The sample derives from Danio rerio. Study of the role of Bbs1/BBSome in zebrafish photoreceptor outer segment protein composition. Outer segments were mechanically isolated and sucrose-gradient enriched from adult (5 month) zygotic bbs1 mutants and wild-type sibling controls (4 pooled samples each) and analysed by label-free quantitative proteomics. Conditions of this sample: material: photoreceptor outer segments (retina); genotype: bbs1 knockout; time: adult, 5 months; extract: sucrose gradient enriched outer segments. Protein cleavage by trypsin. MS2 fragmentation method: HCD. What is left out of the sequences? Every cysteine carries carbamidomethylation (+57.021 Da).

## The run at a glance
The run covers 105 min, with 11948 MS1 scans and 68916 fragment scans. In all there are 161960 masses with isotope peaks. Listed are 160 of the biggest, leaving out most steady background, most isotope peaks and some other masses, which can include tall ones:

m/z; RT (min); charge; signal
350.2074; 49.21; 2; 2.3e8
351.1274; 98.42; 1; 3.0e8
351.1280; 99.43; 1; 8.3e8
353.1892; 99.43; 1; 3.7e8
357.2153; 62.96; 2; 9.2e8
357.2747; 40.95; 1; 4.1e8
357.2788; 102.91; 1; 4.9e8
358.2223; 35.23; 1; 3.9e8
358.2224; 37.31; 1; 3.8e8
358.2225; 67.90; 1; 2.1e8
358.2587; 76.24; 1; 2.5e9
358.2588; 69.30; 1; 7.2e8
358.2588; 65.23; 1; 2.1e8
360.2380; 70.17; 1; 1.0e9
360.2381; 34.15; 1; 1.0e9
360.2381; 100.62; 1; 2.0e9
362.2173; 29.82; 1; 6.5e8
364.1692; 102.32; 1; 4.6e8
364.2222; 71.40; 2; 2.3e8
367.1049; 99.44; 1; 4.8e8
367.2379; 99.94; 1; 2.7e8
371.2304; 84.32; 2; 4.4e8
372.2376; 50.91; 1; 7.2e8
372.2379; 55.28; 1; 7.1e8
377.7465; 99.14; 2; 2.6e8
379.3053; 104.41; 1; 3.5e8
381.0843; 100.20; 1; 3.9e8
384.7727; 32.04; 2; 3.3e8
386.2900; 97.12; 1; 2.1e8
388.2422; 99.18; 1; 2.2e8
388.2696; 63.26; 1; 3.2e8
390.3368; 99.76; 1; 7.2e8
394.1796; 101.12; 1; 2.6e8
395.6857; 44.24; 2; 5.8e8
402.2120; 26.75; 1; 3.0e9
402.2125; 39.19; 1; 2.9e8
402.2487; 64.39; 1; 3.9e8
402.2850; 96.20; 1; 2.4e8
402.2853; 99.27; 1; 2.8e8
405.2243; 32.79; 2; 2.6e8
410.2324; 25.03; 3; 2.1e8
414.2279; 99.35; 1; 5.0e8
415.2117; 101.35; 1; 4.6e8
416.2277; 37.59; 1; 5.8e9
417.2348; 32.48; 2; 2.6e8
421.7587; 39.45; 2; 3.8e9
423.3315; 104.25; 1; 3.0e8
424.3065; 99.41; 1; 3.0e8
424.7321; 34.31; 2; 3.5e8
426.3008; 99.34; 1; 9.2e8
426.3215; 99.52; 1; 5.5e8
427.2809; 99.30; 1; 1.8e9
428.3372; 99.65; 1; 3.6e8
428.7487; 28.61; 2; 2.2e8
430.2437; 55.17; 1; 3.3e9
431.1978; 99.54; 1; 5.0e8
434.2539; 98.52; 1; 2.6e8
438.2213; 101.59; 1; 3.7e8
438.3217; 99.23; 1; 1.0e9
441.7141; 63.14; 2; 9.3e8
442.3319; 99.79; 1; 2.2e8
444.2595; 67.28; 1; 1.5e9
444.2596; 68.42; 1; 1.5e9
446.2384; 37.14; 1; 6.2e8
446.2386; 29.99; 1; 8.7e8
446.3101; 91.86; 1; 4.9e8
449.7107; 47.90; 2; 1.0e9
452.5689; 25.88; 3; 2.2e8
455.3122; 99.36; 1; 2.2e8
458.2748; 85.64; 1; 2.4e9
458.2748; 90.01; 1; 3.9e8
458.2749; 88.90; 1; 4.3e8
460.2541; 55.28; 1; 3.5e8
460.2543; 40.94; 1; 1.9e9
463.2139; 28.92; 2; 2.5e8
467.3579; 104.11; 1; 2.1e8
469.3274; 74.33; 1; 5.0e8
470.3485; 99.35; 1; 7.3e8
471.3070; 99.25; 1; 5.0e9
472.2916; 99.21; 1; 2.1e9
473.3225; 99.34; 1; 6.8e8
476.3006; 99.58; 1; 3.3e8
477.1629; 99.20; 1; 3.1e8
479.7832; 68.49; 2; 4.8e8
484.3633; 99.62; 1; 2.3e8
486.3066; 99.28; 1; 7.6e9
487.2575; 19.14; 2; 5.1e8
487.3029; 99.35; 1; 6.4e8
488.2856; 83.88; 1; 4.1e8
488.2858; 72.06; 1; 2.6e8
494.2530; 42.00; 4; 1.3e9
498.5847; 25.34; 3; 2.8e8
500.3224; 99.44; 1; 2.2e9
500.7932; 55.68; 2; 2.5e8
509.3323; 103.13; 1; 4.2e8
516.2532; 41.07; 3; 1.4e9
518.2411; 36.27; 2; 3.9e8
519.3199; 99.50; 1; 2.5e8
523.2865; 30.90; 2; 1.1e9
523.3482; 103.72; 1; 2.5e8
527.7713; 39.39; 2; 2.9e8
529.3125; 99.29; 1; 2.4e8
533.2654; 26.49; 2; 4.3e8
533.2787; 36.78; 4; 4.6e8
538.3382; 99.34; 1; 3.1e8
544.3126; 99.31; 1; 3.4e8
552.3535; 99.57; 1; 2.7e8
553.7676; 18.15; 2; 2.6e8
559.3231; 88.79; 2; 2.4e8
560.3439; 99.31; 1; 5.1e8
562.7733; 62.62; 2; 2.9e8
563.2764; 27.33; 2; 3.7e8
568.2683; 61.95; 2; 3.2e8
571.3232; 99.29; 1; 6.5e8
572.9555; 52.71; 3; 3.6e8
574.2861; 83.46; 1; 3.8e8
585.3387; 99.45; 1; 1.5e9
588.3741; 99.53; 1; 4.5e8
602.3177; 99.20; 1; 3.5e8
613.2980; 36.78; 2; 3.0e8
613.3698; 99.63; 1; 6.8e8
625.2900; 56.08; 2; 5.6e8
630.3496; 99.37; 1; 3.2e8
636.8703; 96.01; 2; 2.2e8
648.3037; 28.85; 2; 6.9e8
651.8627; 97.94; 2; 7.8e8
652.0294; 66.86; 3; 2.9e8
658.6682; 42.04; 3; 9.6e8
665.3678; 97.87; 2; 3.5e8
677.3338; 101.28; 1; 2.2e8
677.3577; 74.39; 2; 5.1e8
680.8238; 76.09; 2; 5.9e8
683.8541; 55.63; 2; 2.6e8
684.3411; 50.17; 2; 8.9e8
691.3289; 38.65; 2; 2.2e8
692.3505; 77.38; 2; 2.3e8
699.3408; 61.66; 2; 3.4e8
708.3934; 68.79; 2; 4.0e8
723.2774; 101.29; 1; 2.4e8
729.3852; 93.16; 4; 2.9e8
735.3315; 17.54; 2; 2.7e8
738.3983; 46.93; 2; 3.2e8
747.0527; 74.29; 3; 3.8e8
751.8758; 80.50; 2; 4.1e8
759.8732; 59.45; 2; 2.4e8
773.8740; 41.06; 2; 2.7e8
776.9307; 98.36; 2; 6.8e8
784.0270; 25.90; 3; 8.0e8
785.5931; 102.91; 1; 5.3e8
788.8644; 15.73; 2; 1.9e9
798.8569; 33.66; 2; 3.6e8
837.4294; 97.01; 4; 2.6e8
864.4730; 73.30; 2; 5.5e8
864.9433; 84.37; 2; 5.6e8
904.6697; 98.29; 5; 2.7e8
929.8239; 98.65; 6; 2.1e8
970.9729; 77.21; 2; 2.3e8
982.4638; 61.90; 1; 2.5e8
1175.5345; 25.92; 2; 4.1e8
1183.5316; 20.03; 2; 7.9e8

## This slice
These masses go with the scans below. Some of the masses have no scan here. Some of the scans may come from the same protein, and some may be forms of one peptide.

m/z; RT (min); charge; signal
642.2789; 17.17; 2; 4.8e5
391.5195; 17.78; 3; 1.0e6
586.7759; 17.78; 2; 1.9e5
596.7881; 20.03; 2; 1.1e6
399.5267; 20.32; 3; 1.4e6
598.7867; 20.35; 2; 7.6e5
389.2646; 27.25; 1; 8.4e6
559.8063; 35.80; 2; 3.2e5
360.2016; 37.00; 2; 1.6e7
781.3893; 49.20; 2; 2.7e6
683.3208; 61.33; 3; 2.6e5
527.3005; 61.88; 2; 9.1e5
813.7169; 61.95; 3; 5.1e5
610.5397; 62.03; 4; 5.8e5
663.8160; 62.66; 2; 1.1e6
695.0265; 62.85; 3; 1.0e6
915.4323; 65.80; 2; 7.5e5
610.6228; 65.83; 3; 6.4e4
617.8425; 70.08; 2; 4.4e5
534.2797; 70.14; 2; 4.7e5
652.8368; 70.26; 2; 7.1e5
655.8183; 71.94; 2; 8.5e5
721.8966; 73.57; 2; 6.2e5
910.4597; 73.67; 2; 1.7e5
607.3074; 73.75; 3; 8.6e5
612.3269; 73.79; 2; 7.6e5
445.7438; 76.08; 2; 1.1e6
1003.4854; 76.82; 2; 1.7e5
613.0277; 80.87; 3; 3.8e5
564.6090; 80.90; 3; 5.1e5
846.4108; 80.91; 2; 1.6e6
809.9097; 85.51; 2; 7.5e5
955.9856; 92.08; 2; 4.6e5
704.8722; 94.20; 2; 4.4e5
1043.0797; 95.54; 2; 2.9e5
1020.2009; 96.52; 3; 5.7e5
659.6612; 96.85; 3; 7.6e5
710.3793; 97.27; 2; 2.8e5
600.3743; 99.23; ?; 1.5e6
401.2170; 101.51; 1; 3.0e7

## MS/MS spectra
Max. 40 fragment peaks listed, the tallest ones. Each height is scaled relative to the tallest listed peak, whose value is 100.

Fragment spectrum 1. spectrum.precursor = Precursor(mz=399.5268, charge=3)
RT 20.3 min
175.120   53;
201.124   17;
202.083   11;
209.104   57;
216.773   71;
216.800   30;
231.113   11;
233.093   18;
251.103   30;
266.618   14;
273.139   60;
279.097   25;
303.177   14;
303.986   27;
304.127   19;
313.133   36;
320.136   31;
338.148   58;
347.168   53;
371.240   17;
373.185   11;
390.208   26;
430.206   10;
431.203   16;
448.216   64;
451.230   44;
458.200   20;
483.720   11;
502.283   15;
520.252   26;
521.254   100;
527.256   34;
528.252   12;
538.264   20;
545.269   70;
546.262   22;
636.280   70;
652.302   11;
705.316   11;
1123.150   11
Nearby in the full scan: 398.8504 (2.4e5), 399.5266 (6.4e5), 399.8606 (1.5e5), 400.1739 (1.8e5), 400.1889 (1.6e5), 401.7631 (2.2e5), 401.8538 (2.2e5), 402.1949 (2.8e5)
Matched peaks: 175.120 -> y1; 347.168 -> y3; 448.216 -> y4; 545.269 -> y5; 273.139 -> y5^2; 209.104 -> b2; 338.148 -> b3; 451.230 -> b4; 538.264 -> b5; 652.302 -> b6; 430.206 -> y4-H2O; 527.256 -> y5-H2O; 521.254 -> y10-H2O^2; 320.136 -> b3-H2O; 520.252 -> b5-H2O; 201.124 -> int(LS); 202.083 -> int(SN)
Proposed peptides:
  HAELSNPTGDR [99%]
From: Leucine-rich repeat, immunoglobulin-like domain and transmembrane domain-containing protein 2 (lrit2, Q504C1)

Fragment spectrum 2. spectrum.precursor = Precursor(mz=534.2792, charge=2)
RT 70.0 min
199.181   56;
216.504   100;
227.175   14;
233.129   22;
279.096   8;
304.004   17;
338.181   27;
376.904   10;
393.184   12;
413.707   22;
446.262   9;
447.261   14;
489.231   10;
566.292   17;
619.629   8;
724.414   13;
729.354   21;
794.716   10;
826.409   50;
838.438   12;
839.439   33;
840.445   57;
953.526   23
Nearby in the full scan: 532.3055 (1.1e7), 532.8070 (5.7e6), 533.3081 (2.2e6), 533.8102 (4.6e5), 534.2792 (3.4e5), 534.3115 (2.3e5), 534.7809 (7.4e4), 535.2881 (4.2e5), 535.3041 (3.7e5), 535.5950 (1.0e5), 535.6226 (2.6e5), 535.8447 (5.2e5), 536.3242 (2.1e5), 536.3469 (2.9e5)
Matched peaks: 338.181 -> y2; 566.292 -> y4; 729.354 -> y5; 826.409 -> y6; 413.707 -> y6^2; 489.231 -> int(PYLD)
Proposed peptides:
  AGIPYLDYR [90%]
From: Plexin-A2 (plxna2, A0AC58IM67)

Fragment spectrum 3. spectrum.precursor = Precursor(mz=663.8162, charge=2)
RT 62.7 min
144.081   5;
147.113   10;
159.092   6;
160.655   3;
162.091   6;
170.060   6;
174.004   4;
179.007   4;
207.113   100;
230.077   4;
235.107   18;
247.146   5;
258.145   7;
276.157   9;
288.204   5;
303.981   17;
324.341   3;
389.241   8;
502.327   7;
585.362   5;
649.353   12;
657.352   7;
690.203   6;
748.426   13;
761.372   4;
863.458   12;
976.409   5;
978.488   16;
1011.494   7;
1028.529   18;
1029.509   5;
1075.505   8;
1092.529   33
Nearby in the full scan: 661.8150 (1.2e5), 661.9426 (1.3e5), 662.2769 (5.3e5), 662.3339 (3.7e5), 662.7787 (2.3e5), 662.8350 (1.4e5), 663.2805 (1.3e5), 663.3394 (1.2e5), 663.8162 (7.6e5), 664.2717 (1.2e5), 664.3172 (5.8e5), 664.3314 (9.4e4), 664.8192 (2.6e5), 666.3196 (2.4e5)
Matched peaks: 147.113 -> y1; 276.157 -> y2; 389.241 -> y3; 502.327 -> y4; 649.353 -> y5; 748.426 -> y6; 863.458 -> y7; 978.488 -> y8; 1092.529 -> y9; 235.107 -> b2; 258.145 -> y2-H2O; 585.362 -> y5-CH4SO; 1028.529 -> y9-CH4SO; 1075.505 -> y9-NH3; 207.113 -> a2; 230.077 -> int(ND)
Proposed peptides:
  SFNDDVM(+15.99)LIEK [99%]
From: Methylcrotonoyl-CoA carboxylase subunit alpha, mitochondrial (mccc1, A0A0R4IH35)

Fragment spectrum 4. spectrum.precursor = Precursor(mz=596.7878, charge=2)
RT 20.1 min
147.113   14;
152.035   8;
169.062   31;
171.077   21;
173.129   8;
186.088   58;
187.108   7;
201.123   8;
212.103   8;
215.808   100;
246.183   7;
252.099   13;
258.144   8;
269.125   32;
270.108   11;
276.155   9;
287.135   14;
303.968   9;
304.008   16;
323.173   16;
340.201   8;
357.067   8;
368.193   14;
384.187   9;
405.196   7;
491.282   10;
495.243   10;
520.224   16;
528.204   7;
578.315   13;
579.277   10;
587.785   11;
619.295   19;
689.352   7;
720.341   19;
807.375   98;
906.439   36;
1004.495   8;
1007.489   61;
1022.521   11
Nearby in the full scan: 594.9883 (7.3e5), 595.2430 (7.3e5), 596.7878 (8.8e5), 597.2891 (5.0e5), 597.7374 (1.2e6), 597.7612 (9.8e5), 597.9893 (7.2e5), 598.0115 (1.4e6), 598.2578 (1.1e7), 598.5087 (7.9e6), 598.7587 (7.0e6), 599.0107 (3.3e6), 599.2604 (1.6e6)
Matched peaks: 147.113 -> y1; 276.155 -> y2; 405.196 -> y3; 520.224 -> y4; 619.295 -> y5; 720.341 -> y6; 807.375 -> y7; 906.439 -> y8; 1007.489 -> y9; 186.088 -> b2; 287.135 -> b3; 258.144 -> y2-H2O; 495.243 -> y9-H2O^2; 169.062 -> b2-NH3; 269.125 -> b3-H2O; 270.108 -> b3-NH3; 368.193 -> b4-H2O; 587.785 -> precursor-H2O^2; 173.129 -> int(TV-CO); 187.108 -> int(VS); 201.123 -> int(TV)
Proposed peptides:
  GQTVSTVDEEK [99%]
From: Persulfide dioxygenase ETHE1, mitochondrial (ethe1, Q6NWI8)

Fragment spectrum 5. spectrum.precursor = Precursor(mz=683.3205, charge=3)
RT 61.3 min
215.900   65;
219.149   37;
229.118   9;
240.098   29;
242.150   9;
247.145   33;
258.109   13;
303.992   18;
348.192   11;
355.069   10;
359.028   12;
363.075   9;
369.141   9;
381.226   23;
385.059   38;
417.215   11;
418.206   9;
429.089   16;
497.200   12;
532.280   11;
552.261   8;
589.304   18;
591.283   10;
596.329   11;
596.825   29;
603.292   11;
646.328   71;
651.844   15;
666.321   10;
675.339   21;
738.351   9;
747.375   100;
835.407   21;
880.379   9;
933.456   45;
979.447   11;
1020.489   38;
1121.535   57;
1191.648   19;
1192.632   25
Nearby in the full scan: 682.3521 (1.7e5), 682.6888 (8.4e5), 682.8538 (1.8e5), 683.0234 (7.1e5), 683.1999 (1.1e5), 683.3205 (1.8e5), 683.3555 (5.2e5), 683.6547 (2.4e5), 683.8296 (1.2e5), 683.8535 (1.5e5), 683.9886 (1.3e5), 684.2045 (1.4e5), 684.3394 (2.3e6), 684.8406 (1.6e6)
Matched peaks: 591.283 -> y6; 738.351 -> y7; 835.407 -> y8; 418.206 -> y8^2; 880.379 -> b7; 979.447 -> b8
Proposed peptides:
  YREQTSDVFSPFASSNGR [90%]
From: Methylcrotonoyl-CoA carboxylase subunit alpha, mitochondrial (mccc1, A0A0R4IH35)

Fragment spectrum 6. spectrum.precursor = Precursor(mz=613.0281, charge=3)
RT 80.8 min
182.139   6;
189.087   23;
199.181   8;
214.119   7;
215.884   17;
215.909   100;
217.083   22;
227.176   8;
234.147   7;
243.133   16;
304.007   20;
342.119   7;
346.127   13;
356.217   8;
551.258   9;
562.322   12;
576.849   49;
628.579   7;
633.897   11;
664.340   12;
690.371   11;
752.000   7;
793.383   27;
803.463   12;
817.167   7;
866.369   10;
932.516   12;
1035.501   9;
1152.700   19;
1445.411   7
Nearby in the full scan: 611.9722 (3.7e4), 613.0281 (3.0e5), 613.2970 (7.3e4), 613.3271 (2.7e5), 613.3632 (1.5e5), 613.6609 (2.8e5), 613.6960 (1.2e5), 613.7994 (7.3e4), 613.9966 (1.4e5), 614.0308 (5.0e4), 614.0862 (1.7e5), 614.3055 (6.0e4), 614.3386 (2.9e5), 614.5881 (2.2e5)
Matched peaks: 1152.700 -> y11; 576.849 -> y11^2; 217.083 -> b2; 346.127 -> b3; 189.087 -> a2; 356.217 -> int(EIL)
Proposed peptides:
  SEEILIPAGEVKPITLK [60%]
From: Plexin-A2 (plxna2, A0AC58IM67), if the peptide is right

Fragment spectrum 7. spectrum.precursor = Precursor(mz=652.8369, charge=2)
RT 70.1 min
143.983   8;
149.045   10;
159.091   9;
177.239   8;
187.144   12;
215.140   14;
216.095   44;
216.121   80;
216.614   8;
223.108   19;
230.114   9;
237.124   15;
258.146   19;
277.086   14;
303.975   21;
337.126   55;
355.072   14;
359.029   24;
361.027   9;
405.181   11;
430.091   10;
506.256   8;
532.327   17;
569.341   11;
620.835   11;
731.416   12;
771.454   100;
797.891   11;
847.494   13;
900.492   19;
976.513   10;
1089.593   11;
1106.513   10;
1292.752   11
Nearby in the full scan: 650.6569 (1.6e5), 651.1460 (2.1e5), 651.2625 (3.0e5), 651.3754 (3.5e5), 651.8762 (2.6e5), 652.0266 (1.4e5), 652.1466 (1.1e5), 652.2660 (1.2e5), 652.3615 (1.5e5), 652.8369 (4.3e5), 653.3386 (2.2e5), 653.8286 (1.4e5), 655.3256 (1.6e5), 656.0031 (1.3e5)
Matched peaks: 532.327 -> y4; 771.454 -> y7; 900.492 -> y8; 258.146 -> b3; 405.181 -> b4
Proposed peptides:
  SGLM(+15.99)EPAAPLFR [85%]
From: Persulfide dioxygenase ETHE1, mitochondrial (ethe1, Q6NWI8)

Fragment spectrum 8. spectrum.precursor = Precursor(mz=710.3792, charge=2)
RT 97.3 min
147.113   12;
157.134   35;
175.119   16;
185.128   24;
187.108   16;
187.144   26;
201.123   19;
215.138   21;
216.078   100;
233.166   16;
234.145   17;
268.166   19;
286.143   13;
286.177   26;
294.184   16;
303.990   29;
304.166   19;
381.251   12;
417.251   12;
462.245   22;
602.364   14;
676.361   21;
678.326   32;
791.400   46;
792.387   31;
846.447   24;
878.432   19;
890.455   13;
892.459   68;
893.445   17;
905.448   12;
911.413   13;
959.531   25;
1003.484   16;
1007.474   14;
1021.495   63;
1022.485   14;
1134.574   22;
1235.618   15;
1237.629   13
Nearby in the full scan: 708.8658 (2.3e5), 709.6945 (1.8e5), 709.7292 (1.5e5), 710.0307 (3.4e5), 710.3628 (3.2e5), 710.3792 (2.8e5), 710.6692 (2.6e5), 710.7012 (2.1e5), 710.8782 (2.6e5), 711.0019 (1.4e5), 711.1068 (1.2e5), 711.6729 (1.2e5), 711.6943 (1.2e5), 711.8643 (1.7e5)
Matched peaks: 175.119 -> y1; 462.245 -> y3; 678.326 -> y5; 791.400 -> y6; 892.459 -> y7; 1021.495 -> y8; 1134.574 -> y9; 1235.618 -> y10; 185.128 -> b2; 286.177 -> b3; 1003.484 -> y8-H2O; 268.166 -> b3-H2O; 381.251 -> b4-H2O; 157.134 -> a2; 187.144 -> int(LT-CO); 215.138 -> int(LT)
Proposed peptides:
  ALTLETLTDWTR [99%]
From: Serpin B6 (serpinb1l3, Q7T309)

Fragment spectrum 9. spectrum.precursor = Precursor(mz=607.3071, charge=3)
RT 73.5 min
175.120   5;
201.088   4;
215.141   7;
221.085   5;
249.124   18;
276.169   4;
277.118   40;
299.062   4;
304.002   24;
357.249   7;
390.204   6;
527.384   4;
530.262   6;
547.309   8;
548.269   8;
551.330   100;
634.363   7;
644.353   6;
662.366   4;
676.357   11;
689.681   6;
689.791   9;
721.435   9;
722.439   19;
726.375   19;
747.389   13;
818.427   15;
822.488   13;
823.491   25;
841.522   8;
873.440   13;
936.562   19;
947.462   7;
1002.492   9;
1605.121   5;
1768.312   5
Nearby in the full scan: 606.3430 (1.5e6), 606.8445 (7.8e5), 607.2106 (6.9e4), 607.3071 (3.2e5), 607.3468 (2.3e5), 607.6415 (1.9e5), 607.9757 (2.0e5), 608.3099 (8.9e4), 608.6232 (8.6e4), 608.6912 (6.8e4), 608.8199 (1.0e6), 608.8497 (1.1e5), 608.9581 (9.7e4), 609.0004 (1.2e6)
Matched peaks: 547.309 -> y5; 676.357 -> y6; 747.389 -> y7; 818.427 -> y8; 947.462 -> y9; 726.375 -> b8; 873.440 -> b9; 1002.492 -> b10
Proposed peptides:
  KGPDGLSAFEAAESEAIK [90%]
From: Myotrophin (mtpn, Q7T2B9)

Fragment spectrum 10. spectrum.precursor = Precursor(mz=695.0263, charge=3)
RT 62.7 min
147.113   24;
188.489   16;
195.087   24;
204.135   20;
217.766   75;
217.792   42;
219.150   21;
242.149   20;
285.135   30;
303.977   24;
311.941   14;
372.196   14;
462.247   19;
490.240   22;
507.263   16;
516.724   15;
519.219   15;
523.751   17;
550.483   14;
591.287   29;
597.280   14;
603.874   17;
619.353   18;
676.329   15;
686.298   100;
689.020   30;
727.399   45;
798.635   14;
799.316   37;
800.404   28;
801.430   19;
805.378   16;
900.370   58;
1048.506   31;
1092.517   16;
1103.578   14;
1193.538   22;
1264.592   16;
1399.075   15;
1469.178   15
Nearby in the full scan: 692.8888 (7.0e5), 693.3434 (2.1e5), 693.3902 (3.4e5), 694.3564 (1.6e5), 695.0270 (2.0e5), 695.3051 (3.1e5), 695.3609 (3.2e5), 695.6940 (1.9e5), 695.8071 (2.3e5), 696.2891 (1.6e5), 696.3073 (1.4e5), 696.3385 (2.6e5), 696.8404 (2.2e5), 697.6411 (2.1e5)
Matched peaks: 147.113 -> y1; 507.263 -> y4; 372.196 -> y6^2; 800.404 -> y7; 1092.517 -> y9; 1193.538 -> y10; 597.280 -> y10^2; 1264.592 -> y11; 676.329 -> y12^2; 195.087 -> b2; 619.353 -> b6; 490.240 -> y4-NH3; 689.020 -> precursor-H2O^3
Proposed peptides:
  HGITPLLSATYEGHVTCVK [99%]
From: Myotrophin (mtpn, Q7T2B9)

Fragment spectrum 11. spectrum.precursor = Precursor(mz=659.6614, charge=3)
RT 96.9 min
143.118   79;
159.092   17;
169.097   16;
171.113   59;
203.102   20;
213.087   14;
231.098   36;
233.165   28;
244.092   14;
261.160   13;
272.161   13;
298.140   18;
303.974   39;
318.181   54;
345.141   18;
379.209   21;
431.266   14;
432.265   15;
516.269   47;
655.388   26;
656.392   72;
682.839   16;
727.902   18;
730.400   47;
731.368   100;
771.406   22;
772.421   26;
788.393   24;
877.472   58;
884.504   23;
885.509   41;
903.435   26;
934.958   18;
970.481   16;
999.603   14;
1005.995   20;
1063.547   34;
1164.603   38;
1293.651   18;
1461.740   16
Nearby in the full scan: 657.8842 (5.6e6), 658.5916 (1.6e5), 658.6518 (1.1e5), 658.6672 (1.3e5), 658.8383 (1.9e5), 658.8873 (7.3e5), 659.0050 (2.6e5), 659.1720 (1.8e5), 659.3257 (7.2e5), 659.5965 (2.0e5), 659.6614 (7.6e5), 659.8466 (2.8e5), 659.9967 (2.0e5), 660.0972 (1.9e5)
Matched peaks: 379.209 -> y3; 516.269 -> y4; 730.400 -> y6; 877.472 -> y7; 1063.547 -> y8; 1164.603 -> y9; 1293.651 -> y10; 682.839 -> y11^2; 1461.740 -> y12; 731.368 -> y12^2; 788.393 -> y13^2; 903.435 -> y15^2; 171.113 -> b2; 272.161 -> b3; 143.118 -> a2; 169.097 -> int(PA); 203.102 -> int(TE-CO); 213.087 -> int(TE-H2O); 231.098 -> int(TE); 244.092 -> int(EN); 298.140 -> int(PAE); 345.141 -> int(TEN); 159.092 -> Imm-W
Proposed peptides:
  AVTENPAETWFTIHFGR with an M+1 precursor [99%]
From: Leucine-rich repeat, immunoglobulin-like domain and transmembrane domain-containing protein 2 (lrit2, Q504C1)

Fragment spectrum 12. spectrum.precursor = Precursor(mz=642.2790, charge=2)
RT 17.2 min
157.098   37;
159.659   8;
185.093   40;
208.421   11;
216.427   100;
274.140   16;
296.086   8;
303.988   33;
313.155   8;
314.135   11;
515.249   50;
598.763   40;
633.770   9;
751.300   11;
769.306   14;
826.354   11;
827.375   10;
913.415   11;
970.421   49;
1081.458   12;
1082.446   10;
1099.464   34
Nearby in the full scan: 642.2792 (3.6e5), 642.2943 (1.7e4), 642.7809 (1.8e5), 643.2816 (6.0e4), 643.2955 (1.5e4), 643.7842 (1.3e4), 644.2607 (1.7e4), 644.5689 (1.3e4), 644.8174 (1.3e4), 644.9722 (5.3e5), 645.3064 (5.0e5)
Matched peaks: 274.140 -> y3; 515.249 -> y6; 970.421 -> y11; 1099.464 -> y12; 598.763 -> y13^2; 185.093 -> b2; 314.135 -> b3; 769.306 -> b8; 313.155 -> y4-H2O; 1081.458 -> y12-H2O; 751.300 -> b8-H2O; 157.098 -> a2; 633.770 -> precursor-NH3^2
Proposed peptides:
  SPEGSSSHPSGPSA [99%]
From: Leucine-rich repeat, immunoglobulin-like domain and transmembrane domain-containing protein 2 (lrit2, Q504C1)

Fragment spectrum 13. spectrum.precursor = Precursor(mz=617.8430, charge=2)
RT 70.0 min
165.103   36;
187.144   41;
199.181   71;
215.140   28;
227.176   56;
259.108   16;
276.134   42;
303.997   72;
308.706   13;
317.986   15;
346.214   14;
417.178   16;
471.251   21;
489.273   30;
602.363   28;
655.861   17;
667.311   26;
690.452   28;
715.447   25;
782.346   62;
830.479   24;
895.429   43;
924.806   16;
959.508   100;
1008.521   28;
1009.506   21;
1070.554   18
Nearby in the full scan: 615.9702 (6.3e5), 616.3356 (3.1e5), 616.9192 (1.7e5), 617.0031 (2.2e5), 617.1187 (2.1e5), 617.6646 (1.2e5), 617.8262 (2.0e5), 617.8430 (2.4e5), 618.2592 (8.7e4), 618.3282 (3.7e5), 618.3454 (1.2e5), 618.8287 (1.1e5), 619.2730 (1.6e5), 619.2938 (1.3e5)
Matched peaks: 667.311 -> y5; 782.346 -> y6; 895.429 -> y7; 1008.521 -> y8; 227.176 -> b2; 199.181 -> a2
Proposed peptides:
  LLLIDYSQNR [90%]
From: Plexin-A2 (plxna2, A0AC58IM67)

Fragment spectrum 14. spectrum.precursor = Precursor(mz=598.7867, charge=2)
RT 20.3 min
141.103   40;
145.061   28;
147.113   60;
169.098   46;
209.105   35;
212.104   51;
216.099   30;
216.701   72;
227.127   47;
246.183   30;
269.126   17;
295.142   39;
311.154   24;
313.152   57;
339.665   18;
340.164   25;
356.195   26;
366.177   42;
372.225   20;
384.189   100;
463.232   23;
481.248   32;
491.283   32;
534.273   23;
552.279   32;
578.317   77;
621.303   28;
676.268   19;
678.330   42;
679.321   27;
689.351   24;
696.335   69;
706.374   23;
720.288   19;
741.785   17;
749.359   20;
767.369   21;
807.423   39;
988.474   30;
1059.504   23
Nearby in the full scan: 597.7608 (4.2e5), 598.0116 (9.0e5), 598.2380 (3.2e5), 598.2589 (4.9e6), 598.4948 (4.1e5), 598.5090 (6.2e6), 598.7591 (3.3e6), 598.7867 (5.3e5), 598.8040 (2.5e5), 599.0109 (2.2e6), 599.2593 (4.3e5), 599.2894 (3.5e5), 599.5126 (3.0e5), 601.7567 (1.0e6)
Matched peaks: 988.474 -> y9; 1059.504 -> y10; 209.105 -> b2; 749.359 -> b7; 366.177 -> b7-H2O^2
Proposed peptides:
  HAELSNPTGDR [90%]
From: Leucine-rich repeat, immunoglobulin-like domain and transmembrane domain-containing protein 2 (lrit2, Q504C1)

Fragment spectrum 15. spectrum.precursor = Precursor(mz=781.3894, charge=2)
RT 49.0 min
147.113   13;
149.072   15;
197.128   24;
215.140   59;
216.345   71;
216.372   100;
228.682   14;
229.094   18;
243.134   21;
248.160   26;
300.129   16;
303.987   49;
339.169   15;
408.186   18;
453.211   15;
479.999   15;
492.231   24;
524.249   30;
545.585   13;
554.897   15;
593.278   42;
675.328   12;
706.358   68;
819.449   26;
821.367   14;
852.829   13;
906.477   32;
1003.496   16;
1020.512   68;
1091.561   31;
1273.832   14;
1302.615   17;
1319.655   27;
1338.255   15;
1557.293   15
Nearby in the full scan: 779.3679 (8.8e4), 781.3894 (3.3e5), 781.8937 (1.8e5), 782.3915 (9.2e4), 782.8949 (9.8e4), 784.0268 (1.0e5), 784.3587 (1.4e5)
Matched peaks: 147.113 -> y1; 248.160 -> y2; 492.231 -> y4; 593.278 -> y5; 706.358 -> y6; 819.449 -> y7; 906.477 -> y8; 1020.512 -> y9; 1091.561 -> y10; 1319.655 -> y12; 243.134 -> b2; 1003.496 -> y9-NH3; 1302.615 -> y12-NH3; 339.169 -> b3-H2O; 453.211 -> b4-H2O; 524.249 -> b5-H2O; 215.140 -> a2; 229.094 -> int(NN); 300.129 -> int(NNA)
Proposed peptides:
  EINNANSILTDETK [99%]
From: DnaJ (Hsp40) homolog, subfamily C, member 5 gamma a (dnajc5ga, Q7ZW85)

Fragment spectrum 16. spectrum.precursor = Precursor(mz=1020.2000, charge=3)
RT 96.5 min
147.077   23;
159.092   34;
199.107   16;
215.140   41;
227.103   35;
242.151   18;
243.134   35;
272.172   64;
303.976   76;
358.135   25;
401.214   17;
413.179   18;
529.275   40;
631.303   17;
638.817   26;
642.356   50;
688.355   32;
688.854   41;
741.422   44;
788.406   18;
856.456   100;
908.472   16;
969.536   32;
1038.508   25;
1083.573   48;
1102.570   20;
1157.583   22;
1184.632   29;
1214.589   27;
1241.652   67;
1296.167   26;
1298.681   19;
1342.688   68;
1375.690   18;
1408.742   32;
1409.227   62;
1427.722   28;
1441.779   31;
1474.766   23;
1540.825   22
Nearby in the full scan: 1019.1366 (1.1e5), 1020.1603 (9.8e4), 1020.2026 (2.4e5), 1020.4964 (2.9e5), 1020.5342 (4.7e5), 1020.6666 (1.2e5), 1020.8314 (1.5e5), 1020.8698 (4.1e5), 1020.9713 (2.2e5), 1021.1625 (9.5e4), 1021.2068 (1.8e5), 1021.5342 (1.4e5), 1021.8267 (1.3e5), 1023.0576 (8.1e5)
Matched peaks: 272.172 -> y2; 401.214 -> y3; 529.275 -> y4; 642.356 -> y5; 741.422 -> y6; 856.456 -> y7; 969.536 -> y8; 1083.573 -> y9; 1184.632 -> y10; 1241.652 -> y11; 1342.688 -> y12; 1441.779 -> y13; 1540.825 -> y14; 1102.570 -> y21^2; 1408.742 -> y26^2; 243.134 -> b2; 215.140 -> a2; 199.107 -> int(TP); 227.103 -> int(EP); 242.151 -> int(IQ); 413.179 -> int(PEW); 159.092 -> Imm-W
Proposed peptides:
  IEPEWSIASGHTPLVVTGTNLDVIQEPR [99%]
From: Plexin-A2 (plxna2, A0AC58IM67)

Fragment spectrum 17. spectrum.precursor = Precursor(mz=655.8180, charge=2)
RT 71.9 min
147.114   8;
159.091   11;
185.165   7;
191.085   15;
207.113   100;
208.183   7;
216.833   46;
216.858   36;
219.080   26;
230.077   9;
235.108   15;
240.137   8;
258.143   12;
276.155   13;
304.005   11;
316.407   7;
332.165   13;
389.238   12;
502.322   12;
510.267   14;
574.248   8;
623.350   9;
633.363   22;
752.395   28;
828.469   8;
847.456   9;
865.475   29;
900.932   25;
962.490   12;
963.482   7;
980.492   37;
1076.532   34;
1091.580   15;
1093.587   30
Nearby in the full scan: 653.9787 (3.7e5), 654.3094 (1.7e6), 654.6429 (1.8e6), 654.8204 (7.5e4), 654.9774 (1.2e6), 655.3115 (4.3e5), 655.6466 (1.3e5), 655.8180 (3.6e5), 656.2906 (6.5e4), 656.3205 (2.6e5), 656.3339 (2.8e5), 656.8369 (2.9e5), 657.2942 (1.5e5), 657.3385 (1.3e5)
Relative to scan 3, this peptide measures about 16.00 Da lighter. Recurring here: scan 3's b2, y1, y2, y3 and y4. Shifted by that mass: scan 3's y5 to 633.363, y7 to 847.456, y8 to 962.490, y9 to 1076.532.
Matched peaks: 147.114 -> y1; 276.155 -> y2; 389.238 -> y3; 502.322 -> y4; 633.363 -> y5; 847.456 -> y7; 962.490 -> y8; 1076.532 -> y9; 235.108 -> b2; 258.143 -> y2-H2O; 207.113 -> a2
Proposed peptides:
  SFNDDVMLIEK [99%]
From: Methylcrotonoyl-CoA carboxylase subunit alpha, mitochondrial (mccc1, A0A0R4IH35)

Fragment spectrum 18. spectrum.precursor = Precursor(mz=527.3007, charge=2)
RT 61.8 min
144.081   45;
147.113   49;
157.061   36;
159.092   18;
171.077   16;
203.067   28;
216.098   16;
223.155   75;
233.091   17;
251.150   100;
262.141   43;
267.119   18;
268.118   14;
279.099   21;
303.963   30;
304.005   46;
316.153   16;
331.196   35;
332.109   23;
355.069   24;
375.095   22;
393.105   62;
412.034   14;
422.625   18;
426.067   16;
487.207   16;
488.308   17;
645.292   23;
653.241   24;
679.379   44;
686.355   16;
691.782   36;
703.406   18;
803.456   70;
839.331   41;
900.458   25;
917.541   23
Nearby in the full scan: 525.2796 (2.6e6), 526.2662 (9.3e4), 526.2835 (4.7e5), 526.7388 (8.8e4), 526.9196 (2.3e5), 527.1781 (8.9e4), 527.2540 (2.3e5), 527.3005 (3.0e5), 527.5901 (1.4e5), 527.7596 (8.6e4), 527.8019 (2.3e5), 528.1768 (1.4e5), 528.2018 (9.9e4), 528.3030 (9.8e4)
Matched peaks: 147.113 -> y1; 262.141 -> y2; 488.308 -> y4; 803.456 -> y7; 251.150 -> b2; 679.379 -> b6; 223.155 -> a2; 316.153 -> int(LSD)
Proposed peptides:
  HLLSDLIDK [80%]
From: Plexin-A2 (plxna2, A0AC58IM67), if the peptide is right

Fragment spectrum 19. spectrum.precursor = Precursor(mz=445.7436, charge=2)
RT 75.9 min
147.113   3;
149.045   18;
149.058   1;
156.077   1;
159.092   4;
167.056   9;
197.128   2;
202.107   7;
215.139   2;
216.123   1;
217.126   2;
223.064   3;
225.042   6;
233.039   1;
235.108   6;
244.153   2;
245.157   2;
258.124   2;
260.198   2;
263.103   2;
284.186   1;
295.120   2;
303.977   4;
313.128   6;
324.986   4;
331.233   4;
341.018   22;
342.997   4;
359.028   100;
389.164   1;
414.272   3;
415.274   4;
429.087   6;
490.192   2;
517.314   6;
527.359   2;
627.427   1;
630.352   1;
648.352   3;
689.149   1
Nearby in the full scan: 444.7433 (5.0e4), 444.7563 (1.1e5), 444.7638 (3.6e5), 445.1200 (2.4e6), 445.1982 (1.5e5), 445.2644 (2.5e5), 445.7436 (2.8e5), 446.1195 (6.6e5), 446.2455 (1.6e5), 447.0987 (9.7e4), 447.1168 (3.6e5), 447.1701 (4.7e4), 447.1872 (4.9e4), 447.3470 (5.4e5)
Matched peaks: 147.113 -> y1; 260.198 -> y2; 331.233 -> y3; 517.314 -> y4; 648.352 -> y5; 215.139 -> a2; 159.092 -> Imm-W
Proposed peptides:
  ELMWALK [90%]
From: Myotrophin (mtpn, Q7T2B9)

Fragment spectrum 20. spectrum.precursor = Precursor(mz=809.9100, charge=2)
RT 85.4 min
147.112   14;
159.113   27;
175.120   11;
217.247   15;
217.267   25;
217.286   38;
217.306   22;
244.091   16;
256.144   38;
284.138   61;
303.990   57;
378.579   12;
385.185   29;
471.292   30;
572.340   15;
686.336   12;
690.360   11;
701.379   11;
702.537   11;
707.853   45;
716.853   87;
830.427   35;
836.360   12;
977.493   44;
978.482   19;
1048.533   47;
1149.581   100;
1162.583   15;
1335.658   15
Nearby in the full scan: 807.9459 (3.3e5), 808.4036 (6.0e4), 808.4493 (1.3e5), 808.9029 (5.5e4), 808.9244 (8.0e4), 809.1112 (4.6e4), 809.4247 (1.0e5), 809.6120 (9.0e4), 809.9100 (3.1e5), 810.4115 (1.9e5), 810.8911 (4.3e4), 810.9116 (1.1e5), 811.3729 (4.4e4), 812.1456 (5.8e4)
Matched peaks: 147.112 -> y1; 471.292 -> y4; 572.340 -> y5; 701.379 -> y6; 830.427 -> y7; 977.493 -> y8; 1048.533 -> y9; 1149.581 -> y10; 1335.658 -> y11; 716.853 -> y12^2; 707.853 -> y12-H2O^2; 159.113 -> a2; 256.144 -> int(PW-CO); 284.138 -> int(PW); 385.185 -> int(PWT)
Proposed peptides:
  SVPWTAFEETPNLK [99%]
From: Leucine-rich repeat, immunoglobulin-like domain and transmembrane domain-containing protein 2 (lrit2, Q504C1)

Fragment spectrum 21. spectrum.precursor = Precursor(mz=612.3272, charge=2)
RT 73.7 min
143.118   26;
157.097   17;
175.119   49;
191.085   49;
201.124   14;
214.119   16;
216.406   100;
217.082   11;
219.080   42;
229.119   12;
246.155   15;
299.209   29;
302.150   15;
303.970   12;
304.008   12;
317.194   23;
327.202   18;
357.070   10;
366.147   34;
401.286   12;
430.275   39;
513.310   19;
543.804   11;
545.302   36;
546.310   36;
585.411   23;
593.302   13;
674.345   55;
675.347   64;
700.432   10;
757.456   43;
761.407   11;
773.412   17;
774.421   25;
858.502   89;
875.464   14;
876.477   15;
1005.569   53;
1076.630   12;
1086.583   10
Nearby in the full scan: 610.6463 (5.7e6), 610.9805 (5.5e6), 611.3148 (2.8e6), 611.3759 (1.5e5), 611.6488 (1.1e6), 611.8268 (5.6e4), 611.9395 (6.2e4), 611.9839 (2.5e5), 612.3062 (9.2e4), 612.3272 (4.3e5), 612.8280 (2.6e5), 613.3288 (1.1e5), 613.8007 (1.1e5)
Matched peaks: 175.119 -> y1; 401.286 -> y3; 585.411 -> y5; 700.432 -> y6; 757.456 -> y7; 858.502 -> y8; 1005.569 -> y9; 219.080 -> b2; 366.147 -> b3; 302.150 -> b3-CH4SO; 191.085 -> a2
Proposed peptides:
  M(+15.99)AFTGDALLIR [99%]
From: Persulfide dioxygenase ETHE1, mitochondrial (ethe1, Q6NWI8)

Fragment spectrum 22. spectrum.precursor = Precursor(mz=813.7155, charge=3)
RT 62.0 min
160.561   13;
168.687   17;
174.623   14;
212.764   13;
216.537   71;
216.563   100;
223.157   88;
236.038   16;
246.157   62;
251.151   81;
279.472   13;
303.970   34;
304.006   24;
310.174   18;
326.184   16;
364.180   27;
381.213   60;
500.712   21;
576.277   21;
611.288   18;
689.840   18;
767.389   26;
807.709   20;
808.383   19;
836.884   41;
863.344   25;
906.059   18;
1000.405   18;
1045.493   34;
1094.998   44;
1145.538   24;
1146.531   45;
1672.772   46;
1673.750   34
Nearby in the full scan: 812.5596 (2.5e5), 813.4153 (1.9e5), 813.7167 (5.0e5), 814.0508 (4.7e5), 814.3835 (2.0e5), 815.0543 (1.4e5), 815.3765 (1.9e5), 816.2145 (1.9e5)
Matched peaks: 246.157 -> y2; 576.277 -> y5; 863.344 -> y8; 1000.405 -> y9; 500.712 -> y9^2; 1672.772 -> y15; 836.884 -> y15^2; 1094.998 -> y21^2; 251.151 -> b2; 611.288 -> b6; 767.389 -> b8; 364.180 -> b3-H2O; 223.157 -> a2; 807.709 -> precursor-H2O^3
Proposed peptides:
  HIMSAAGVPIIEGYHGDDQSDAR [90%]
From: Methylcrotonoyl-CoA carboxylase subunit alpha, mitochondrial (mccc1, A0A0R4IH35)

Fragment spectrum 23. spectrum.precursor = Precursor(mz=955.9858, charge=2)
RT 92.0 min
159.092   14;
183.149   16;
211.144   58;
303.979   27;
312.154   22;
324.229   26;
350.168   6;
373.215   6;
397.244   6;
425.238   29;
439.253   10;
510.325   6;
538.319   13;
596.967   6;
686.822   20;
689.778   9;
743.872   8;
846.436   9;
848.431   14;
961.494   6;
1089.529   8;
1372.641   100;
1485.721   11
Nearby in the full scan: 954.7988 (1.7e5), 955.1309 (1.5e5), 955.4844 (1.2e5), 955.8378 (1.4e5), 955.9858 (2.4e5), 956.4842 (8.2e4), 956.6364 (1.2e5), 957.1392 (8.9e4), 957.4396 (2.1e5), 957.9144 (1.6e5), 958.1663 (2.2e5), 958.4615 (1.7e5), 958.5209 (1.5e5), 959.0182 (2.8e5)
Matched peaks: 846.436 -> y7; 1089.529 -> y9; 1372.641 -> y12; 686.822 -> y12^2; 1485.721 -> y13; 848.431 -> y15^2; 312.154 -> b3; 425.238 -> b4; 538.319 -> b5; 397.244 -> a4; 510.325 -> a5; 183.149 -> int(PI-CO); 211.144 -> int(PI); 324.229 -> int(PII); 159.092 -> Imm-W
Proposed peptides:
  DVPIIPADQDWSGVELR with an M+1 precursor [90%]
From: Plexin-A2 (plxna2, A0AC58IM67)

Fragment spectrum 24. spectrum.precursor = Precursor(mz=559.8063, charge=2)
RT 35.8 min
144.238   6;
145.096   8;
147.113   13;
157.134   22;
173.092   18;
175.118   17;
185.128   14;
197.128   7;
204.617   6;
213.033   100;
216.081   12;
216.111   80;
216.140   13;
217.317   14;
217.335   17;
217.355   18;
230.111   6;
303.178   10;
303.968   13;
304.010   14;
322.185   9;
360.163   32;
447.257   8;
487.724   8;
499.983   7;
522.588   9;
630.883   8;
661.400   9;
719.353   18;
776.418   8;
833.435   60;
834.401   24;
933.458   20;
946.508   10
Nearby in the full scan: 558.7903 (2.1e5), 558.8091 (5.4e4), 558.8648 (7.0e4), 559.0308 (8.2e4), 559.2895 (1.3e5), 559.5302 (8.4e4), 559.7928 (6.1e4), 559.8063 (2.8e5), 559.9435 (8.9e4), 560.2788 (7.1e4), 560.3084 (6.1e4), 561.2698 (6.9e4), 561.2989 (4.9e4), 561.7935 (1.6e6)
Matched peaks: 147.113 -> y1; 447.257 -> y4; 776.418 -> y7; 833.435 -> y8; 946.508 -> y9; 173.092 -> b2; 145.096 -> a2
Proposed peptides:
  ATIGDTITQAK [99%]
From: Voltage-dependent calcium channel subunit alpha-2/delta-1a isoform X1 (cacna2d1a, A0A8M3ARM5)

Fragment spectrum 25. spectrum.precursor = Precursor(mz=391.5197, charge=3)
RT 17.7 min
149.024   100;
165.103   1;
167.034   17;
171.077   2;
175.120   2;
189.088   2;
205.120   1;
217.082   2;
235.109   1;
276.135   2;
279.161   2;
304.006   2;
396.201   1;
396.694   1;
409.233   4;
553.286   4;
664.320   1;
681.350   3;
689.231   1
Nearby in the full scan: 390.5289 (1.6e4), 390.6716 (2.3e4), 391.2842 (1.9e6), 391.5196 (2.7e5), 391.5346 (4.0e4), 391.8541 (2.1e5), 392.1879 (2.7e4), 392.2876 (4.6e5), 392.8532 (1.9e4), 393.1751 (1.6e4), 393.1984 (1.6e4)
Matched peaks: 175.120 -> y1; 409.233 -> y3; 205.120 -> y3^2; 553.286 -> y5; 681.350 -> y6; 217.082 -> b2; 664.320 -> y6-NH3; 396.201 -> y7-H2O^2; 396.694 -> y7-NH3^2; 189.088 -> a2
Proposed peptides:
  TDFQQGSPHR [90%]
From: Persulfide dioxygenase ETHE1, mitochondrial (ethe1, Q6NWI8)

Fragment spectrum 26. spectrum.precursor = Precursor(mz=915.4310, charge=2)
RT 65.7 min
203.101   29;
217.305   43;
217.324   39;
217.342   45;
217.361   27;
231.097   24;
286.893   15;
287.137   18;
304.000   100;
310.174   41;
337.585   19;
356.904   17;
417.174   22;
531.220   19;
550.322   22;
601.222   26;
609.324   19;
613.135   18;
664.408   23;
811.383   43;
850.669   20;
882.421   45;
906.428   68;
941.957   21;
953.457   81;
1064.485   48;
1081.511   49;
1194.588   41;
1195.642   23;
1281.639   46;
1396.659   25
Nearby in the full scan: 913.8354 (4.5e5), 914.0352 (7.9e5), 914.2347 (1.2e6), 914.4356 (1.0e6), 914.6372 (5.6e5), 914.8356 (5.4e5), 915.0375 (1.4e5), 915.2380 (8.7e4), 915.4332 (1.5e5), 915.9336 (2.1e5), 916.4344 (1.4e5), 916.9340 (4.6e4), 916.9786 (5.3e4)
Matched peaks: 310.174 -> y2; 609.324 -> y5; 811.383 -> y7; 882.421 -> y8; 953.457 -> y9; 1081.511 -> y10; 1194.588 -> y11; 1281.639 -> y12; 1396.659 -> y13; 287.137 -> b3; 1064.485 -> y10-NH3; 417.174 -> b4-NH3; 531.220 -> b5-H2O; 906.428 -> precursor-H2O^2
Proposed peptides:
  QGTFDSLQAASDEGLYK [99%]
From: Leucine-rich repeat, immunoglobulin-like domain and transmembrane domain-containing protein 2 (lrit2, Q504C1)

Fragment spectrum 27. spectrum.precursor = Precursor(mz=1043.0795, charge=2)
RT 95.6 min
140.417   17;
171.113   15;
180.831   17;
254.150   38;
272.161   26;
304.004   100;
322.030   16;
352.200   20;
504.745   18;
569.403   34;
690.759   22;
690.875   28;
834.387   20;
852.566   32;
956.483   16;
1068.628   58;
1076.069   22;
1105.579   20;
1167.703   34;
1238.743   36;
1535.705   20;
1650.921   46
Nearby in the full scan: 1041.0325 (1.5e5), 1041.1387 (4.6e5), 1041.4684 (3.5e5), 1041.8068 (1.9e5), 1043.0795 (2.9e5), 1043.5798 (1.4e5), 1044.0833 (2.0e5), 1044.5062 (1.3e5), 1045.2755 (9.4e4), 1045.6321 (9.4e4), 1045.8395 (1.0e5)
Matched peaks: 569.403 -> y5; 852.566 -> y8; 1068.628 -> y10; 1167.703 -> y11; 1238.743 -> y12; 1650.921 -> y16; 272.161 -> b3; 254.150 -> b3-H2O; 171.113 -> int(AV)
Proposed peptides:
  ATVYPDSIAVSEPSVPLLVK [90%]
From: Plexin-A2 (plxna2, A0AC58IM67)

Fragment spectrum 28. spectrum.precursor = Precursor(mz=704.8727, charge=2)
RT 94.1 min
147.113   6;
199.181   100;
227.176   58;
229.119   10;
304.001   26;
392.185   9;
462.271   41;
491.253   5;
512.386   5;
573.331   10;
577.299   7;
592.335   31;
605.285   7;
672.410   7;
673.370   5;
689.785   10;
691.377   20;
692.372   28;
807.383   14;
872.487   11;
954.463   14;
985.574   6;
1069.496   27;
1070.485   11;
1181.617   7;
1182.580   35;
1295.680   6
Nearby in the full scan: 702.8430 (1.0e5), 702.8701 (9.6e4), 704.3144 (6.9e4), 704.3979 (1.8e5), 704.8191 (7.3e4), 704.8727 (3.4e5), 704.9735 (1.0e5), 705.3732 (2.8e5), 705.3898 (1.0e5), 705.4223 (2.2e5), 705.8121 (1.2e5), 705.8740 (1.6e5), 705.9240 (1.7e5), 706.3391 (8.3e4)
Matched peaks: 147.113 -> y1; 462.271 -> y4; 577.299 -> y5; 807.383 -> y7; 954.463 -> y8; 1069.496 -> y9; 1182.580 -> y10; 227.176 -> b2; 199.181 -> a2; 229.119 -> int(LD)
Proposed peptides:
  LILDFTEDPAFK [99%]
From: Voltage-dependent calcium channel subunit alpha-2/delta-1a isoform X1 (cacna2d1a, A0A8M3ARM5)

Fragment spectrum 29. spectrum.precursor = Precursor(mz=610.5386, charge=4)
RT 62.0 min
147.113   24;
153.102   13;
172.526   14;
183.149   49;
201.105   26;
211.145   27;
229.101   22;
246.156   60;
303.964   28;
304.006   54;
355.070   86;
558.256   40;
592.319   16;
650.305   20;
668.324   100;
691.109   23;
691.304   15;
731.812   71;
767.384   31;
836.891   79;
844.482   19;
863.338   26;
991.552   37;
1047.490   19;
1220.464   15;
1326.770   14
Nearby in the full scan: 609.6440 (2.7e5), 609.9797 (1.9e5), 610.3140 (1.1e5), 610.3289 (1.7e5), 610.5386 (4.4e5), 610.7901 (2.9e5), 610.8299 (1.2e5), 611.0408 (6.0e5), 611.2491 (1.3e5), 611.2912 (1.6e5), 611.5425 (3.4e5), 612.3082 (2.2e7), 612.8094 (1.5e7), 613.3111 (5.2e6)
The same neutral mass as scan 22, at another charge and at about the same time. Shared peaks include scan 22's b8, y2, y8 and y15^2.
Matched peaks: 246.156 -> y2; 691.304 -> y6; 863.338 -> y8; 731.812 -> y13^2; 836.891 -> y15^2; 558.256 -> y15^3; 668.324 -> b7; 767.384 -> b8; 650.305 -> b7-H2O; 183.149 -> int(PI-CO); 211.145 -> int(PI)
Proposed peptides:
  HIMSAAGVPIIEGYHGDDQSDAR [90%]
From: Methylcrotonoyl-CoA carboxylase subunit alpha, mitochondrial (mccc1, A0A0R4IH35)

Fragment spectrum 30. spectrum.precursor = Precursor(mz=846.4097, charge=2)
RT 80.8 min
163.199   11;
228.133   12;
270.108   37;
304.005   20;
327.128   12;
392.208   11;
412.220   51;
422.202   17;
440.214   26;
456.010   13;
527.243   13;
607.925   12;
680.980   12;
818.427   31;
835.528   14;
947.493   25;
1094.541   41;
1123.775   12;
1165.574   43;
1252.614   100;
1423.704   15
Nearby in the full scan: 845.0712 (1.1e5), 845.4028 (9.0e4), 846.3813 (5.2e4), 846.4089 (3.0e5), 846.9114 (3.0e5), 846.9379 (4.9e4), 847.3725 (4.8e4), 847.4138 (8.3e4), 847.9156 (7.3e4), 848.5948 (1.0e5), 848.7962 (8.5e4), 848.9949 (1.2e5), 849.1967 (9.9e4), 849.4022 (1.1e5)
Matched peaks: 818.427 -> y8; 1094.541 -> y10; 1165.574 -> y11; 1252.614 -> y12; 270.108 -> b3; 327.128 -> b4; 440.214 -> b5; 527.243 -> b6; 422.202 -> b5-H2O; 412.220 -> a5
Proposed peptides:
  GPDGLSAFEAAESEAIK [90%]
From: Myotrophin (mtpn, Q7T2B9)

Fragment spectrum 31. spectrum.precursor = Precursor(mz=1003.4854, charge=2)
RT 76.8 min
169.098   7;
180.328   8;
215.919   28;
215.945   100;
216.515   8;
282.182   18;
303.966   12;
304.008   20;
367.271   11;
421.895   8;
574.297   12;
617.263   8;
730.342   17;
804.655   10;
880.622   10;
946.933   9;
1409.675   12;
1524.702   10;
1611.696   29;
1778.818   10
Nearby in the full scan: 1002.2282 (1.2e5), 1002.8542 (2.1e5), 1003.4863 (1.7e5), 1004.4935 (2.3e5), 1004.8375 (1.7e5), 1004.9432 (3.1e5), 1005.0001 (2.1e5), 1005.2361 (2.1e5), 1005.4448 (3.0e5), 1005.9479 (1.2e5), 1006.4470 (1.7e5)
Matched peaks: 574.297 -> y5; 1409.675 -> y12; 1524.702 -> y13; 1611.696 -> y14; 946.933 -> y17^2; 282.182 -> b3; 1778.818 -> y16-NH3
Proposed peptides:
  LPAISDQDMNAYLAEQAR [90%]
From: Plexin-A2 (plxna2, A0AC58IM67)

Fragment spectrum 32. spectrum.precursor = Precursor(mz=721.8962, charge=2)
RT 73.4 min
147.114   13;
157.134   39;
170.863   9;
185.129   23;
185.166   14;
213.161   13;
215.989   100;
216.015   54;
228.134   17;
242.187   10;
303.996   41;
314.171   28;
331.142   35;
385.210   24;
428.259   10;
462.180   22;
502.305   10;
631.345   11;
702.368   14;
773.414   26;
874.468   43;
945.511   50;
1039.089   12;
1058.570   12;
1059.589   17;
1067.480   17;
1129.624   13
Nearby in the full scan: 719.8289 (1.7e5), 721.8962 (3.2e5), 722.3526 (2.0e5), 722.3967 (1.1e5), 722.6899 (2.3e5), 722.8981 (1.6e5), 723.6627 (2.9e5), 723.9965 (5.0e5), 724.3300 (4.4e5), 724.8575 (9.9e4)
Matched peaks: 147.114 -> y1; 502.305 -> y4; 631.345 -> y5; 773.414 -> y7; 874.468 -> y8; 945.511 -> y9; 1129.624 -> y11; 185.129 -> b2; 314.171 -> b3; 385.210 -> b4; 157.134 -> a2; 228.134 -> int(NL)
Proposed peptides:
  ALEALATAAENLQK [99%]
From: Voltage-dependent calcium channel subunit alpha-2/delta-1a isoform X1 (cacna2d1a, A0A8M3ARM5)

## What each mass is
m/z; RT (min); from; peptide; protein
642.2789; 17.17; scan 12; SPEGSSSHPSGPSA; lrit2
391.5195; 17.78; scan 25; TDFQQGSPHR; ethe1
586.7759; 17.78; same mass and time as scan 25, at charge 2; TDFQQGSPHR; ethe1
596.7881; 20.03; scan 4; GQTVSTVDEEK; ethe1
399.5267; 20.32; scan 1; HAELSNPTGDR; lrit2
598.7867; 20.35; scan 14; HAELSNPTGDR; lrit2
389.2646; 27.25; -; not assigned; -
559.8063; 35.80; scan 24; ATIGDTITQAK; cacna2d1a
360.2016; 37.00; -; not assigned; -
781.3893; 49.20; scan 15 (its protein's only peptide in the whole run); EINNANSILTDETK; dnajc5ga (rests on one peptide)
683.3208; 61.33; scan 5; YREQTSDVFSPFASSNGR; mccc1
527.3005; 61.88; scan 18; HLLSDLIDK (uncertain); plxna2, if the peptide is right
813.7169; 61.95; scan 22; HIMSAAGVPIIEGYHGDDQSDAR; mccc1
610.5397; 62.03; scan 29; HIMSAAGVPIIEGYHGDDQSDAR; mccc1
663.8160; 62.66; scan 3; SFNDDVM(+15.99)LIEK; mccc1
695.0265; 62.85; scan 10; HGITPLLSATYEGHVTCVK; mtpn
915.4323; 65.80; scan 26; QGTFDSLQAASDEGLYK; lrit2
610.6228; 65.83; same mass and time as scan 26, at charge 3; QGTFDSLQAASDEGLYK; lrit2
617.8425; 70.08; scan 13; LLLIDYSQNR; plxna2
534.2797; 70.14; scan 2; AGIPYLDYR; plxna2
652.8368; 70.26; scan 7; SGLM(+15.99)EPAAPLFR; ethe1
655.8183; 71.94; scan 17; SFNDDVMLIEK; mccc1
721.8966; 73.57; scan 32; ALEALATAAENLQK; cacna2d1a
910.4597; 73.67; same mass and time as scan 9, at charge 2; KGPDGLSAFEAAESEAIK; mtpn
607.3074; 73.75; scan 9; KGPDGLSAFEAAESEAIK; mtpn
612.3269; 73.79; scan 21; M(+15.99)AFTGDALLIR; ethe1
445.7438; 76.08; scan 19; ELMWALK; mtpn
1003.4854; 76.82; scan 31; LPAISDQDMNAYLAEQAR; plxna2
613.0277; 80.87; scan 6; SEEILIPAGEVKPITLK (uncertain); plxna2, if the peptide is right
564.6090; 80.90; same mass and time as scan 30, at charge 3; GPDGLSAFEAAESEAIK; mtpn
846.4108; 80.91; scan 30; GPDGLSAFEAAESEAIK; mtpn
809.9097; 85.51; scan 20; SVPWTAFEETPNLK; lrit2
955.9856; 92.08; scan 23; DVPIIPADQDWSGVELR with an M+1 precursor; plxna2
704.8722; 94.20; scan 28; LILDFTEDPAFK; cacna2d1a
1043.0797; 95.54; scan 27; ATVYPDSIAVSEPSVPLLVK; plxna2
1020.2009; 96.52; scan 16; IEPEWSIASGHTPLVVTGTNLDVIQEPR; plxna2
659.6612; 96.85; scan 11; AVTENPAETWFTIHFGR with an M+1 precursor; lrit2
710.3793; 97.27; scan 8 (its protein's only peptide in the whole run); ALTLETLTDWTR; serpinb1l3 (rests on one peptide)
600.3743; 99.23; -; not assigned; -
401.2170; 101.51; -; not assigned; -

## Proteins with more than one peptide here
- Scans 1, 11, 12, 14, 20 and 26: 5 peptides of Leucine-rich repeat, immunoglobulin-like domain and transmembrane domain-containing protein 2 (lrit2, Q504C1). These scans cover residues 116-129, 343-356, 383-399 and 504-531 of its 561 residues.
- Scans 2, 13, 16, 23, 27 and 31: 6 peptides of Plexin-A2 (plxna2, A0AC58IM67). These scans cover residues 119-128, 567-586, 625-641, 1054-1081, 1318-1326 and 1829-1846 of its 1902 residues. Scans 6 and 18 may belong here too.
- Scans 3, 5, 17, 22 and 29: 3 peptides of Methylcrotonoyl-CoA carboxylase subunit alpha, mitochondrial (mccc1, A0A0R4IH35). These scans cover residues 155-177, 225-235 and 513-530 of its 711 residues.
- Scans 4, 7, 21 and 25: 4 peptides of Persulfide dioxygenase ETHE1, mitochondrial (ethe1, Q6NWI8). These scans cover residues 42-53, 176-186, 191-200 and 226-236 of its 279 residues.
- Scans 9, 10, 19 and 30: 4 peptides of Myotrophin (mtpn, Q7T2B9). These scans cover residues 5-11, 67-85 and 97-114 of its 118 residues.
- Scans 24, 28 and 32: 3 peptides of Voltage-dependent calcium channel subunit alpha-2/delta-1a isoform X1 (cacna2d1a, A0A8M3ARM5). These scans cover residues 100-113, 146-157 and 616-626 of its 1092 residues.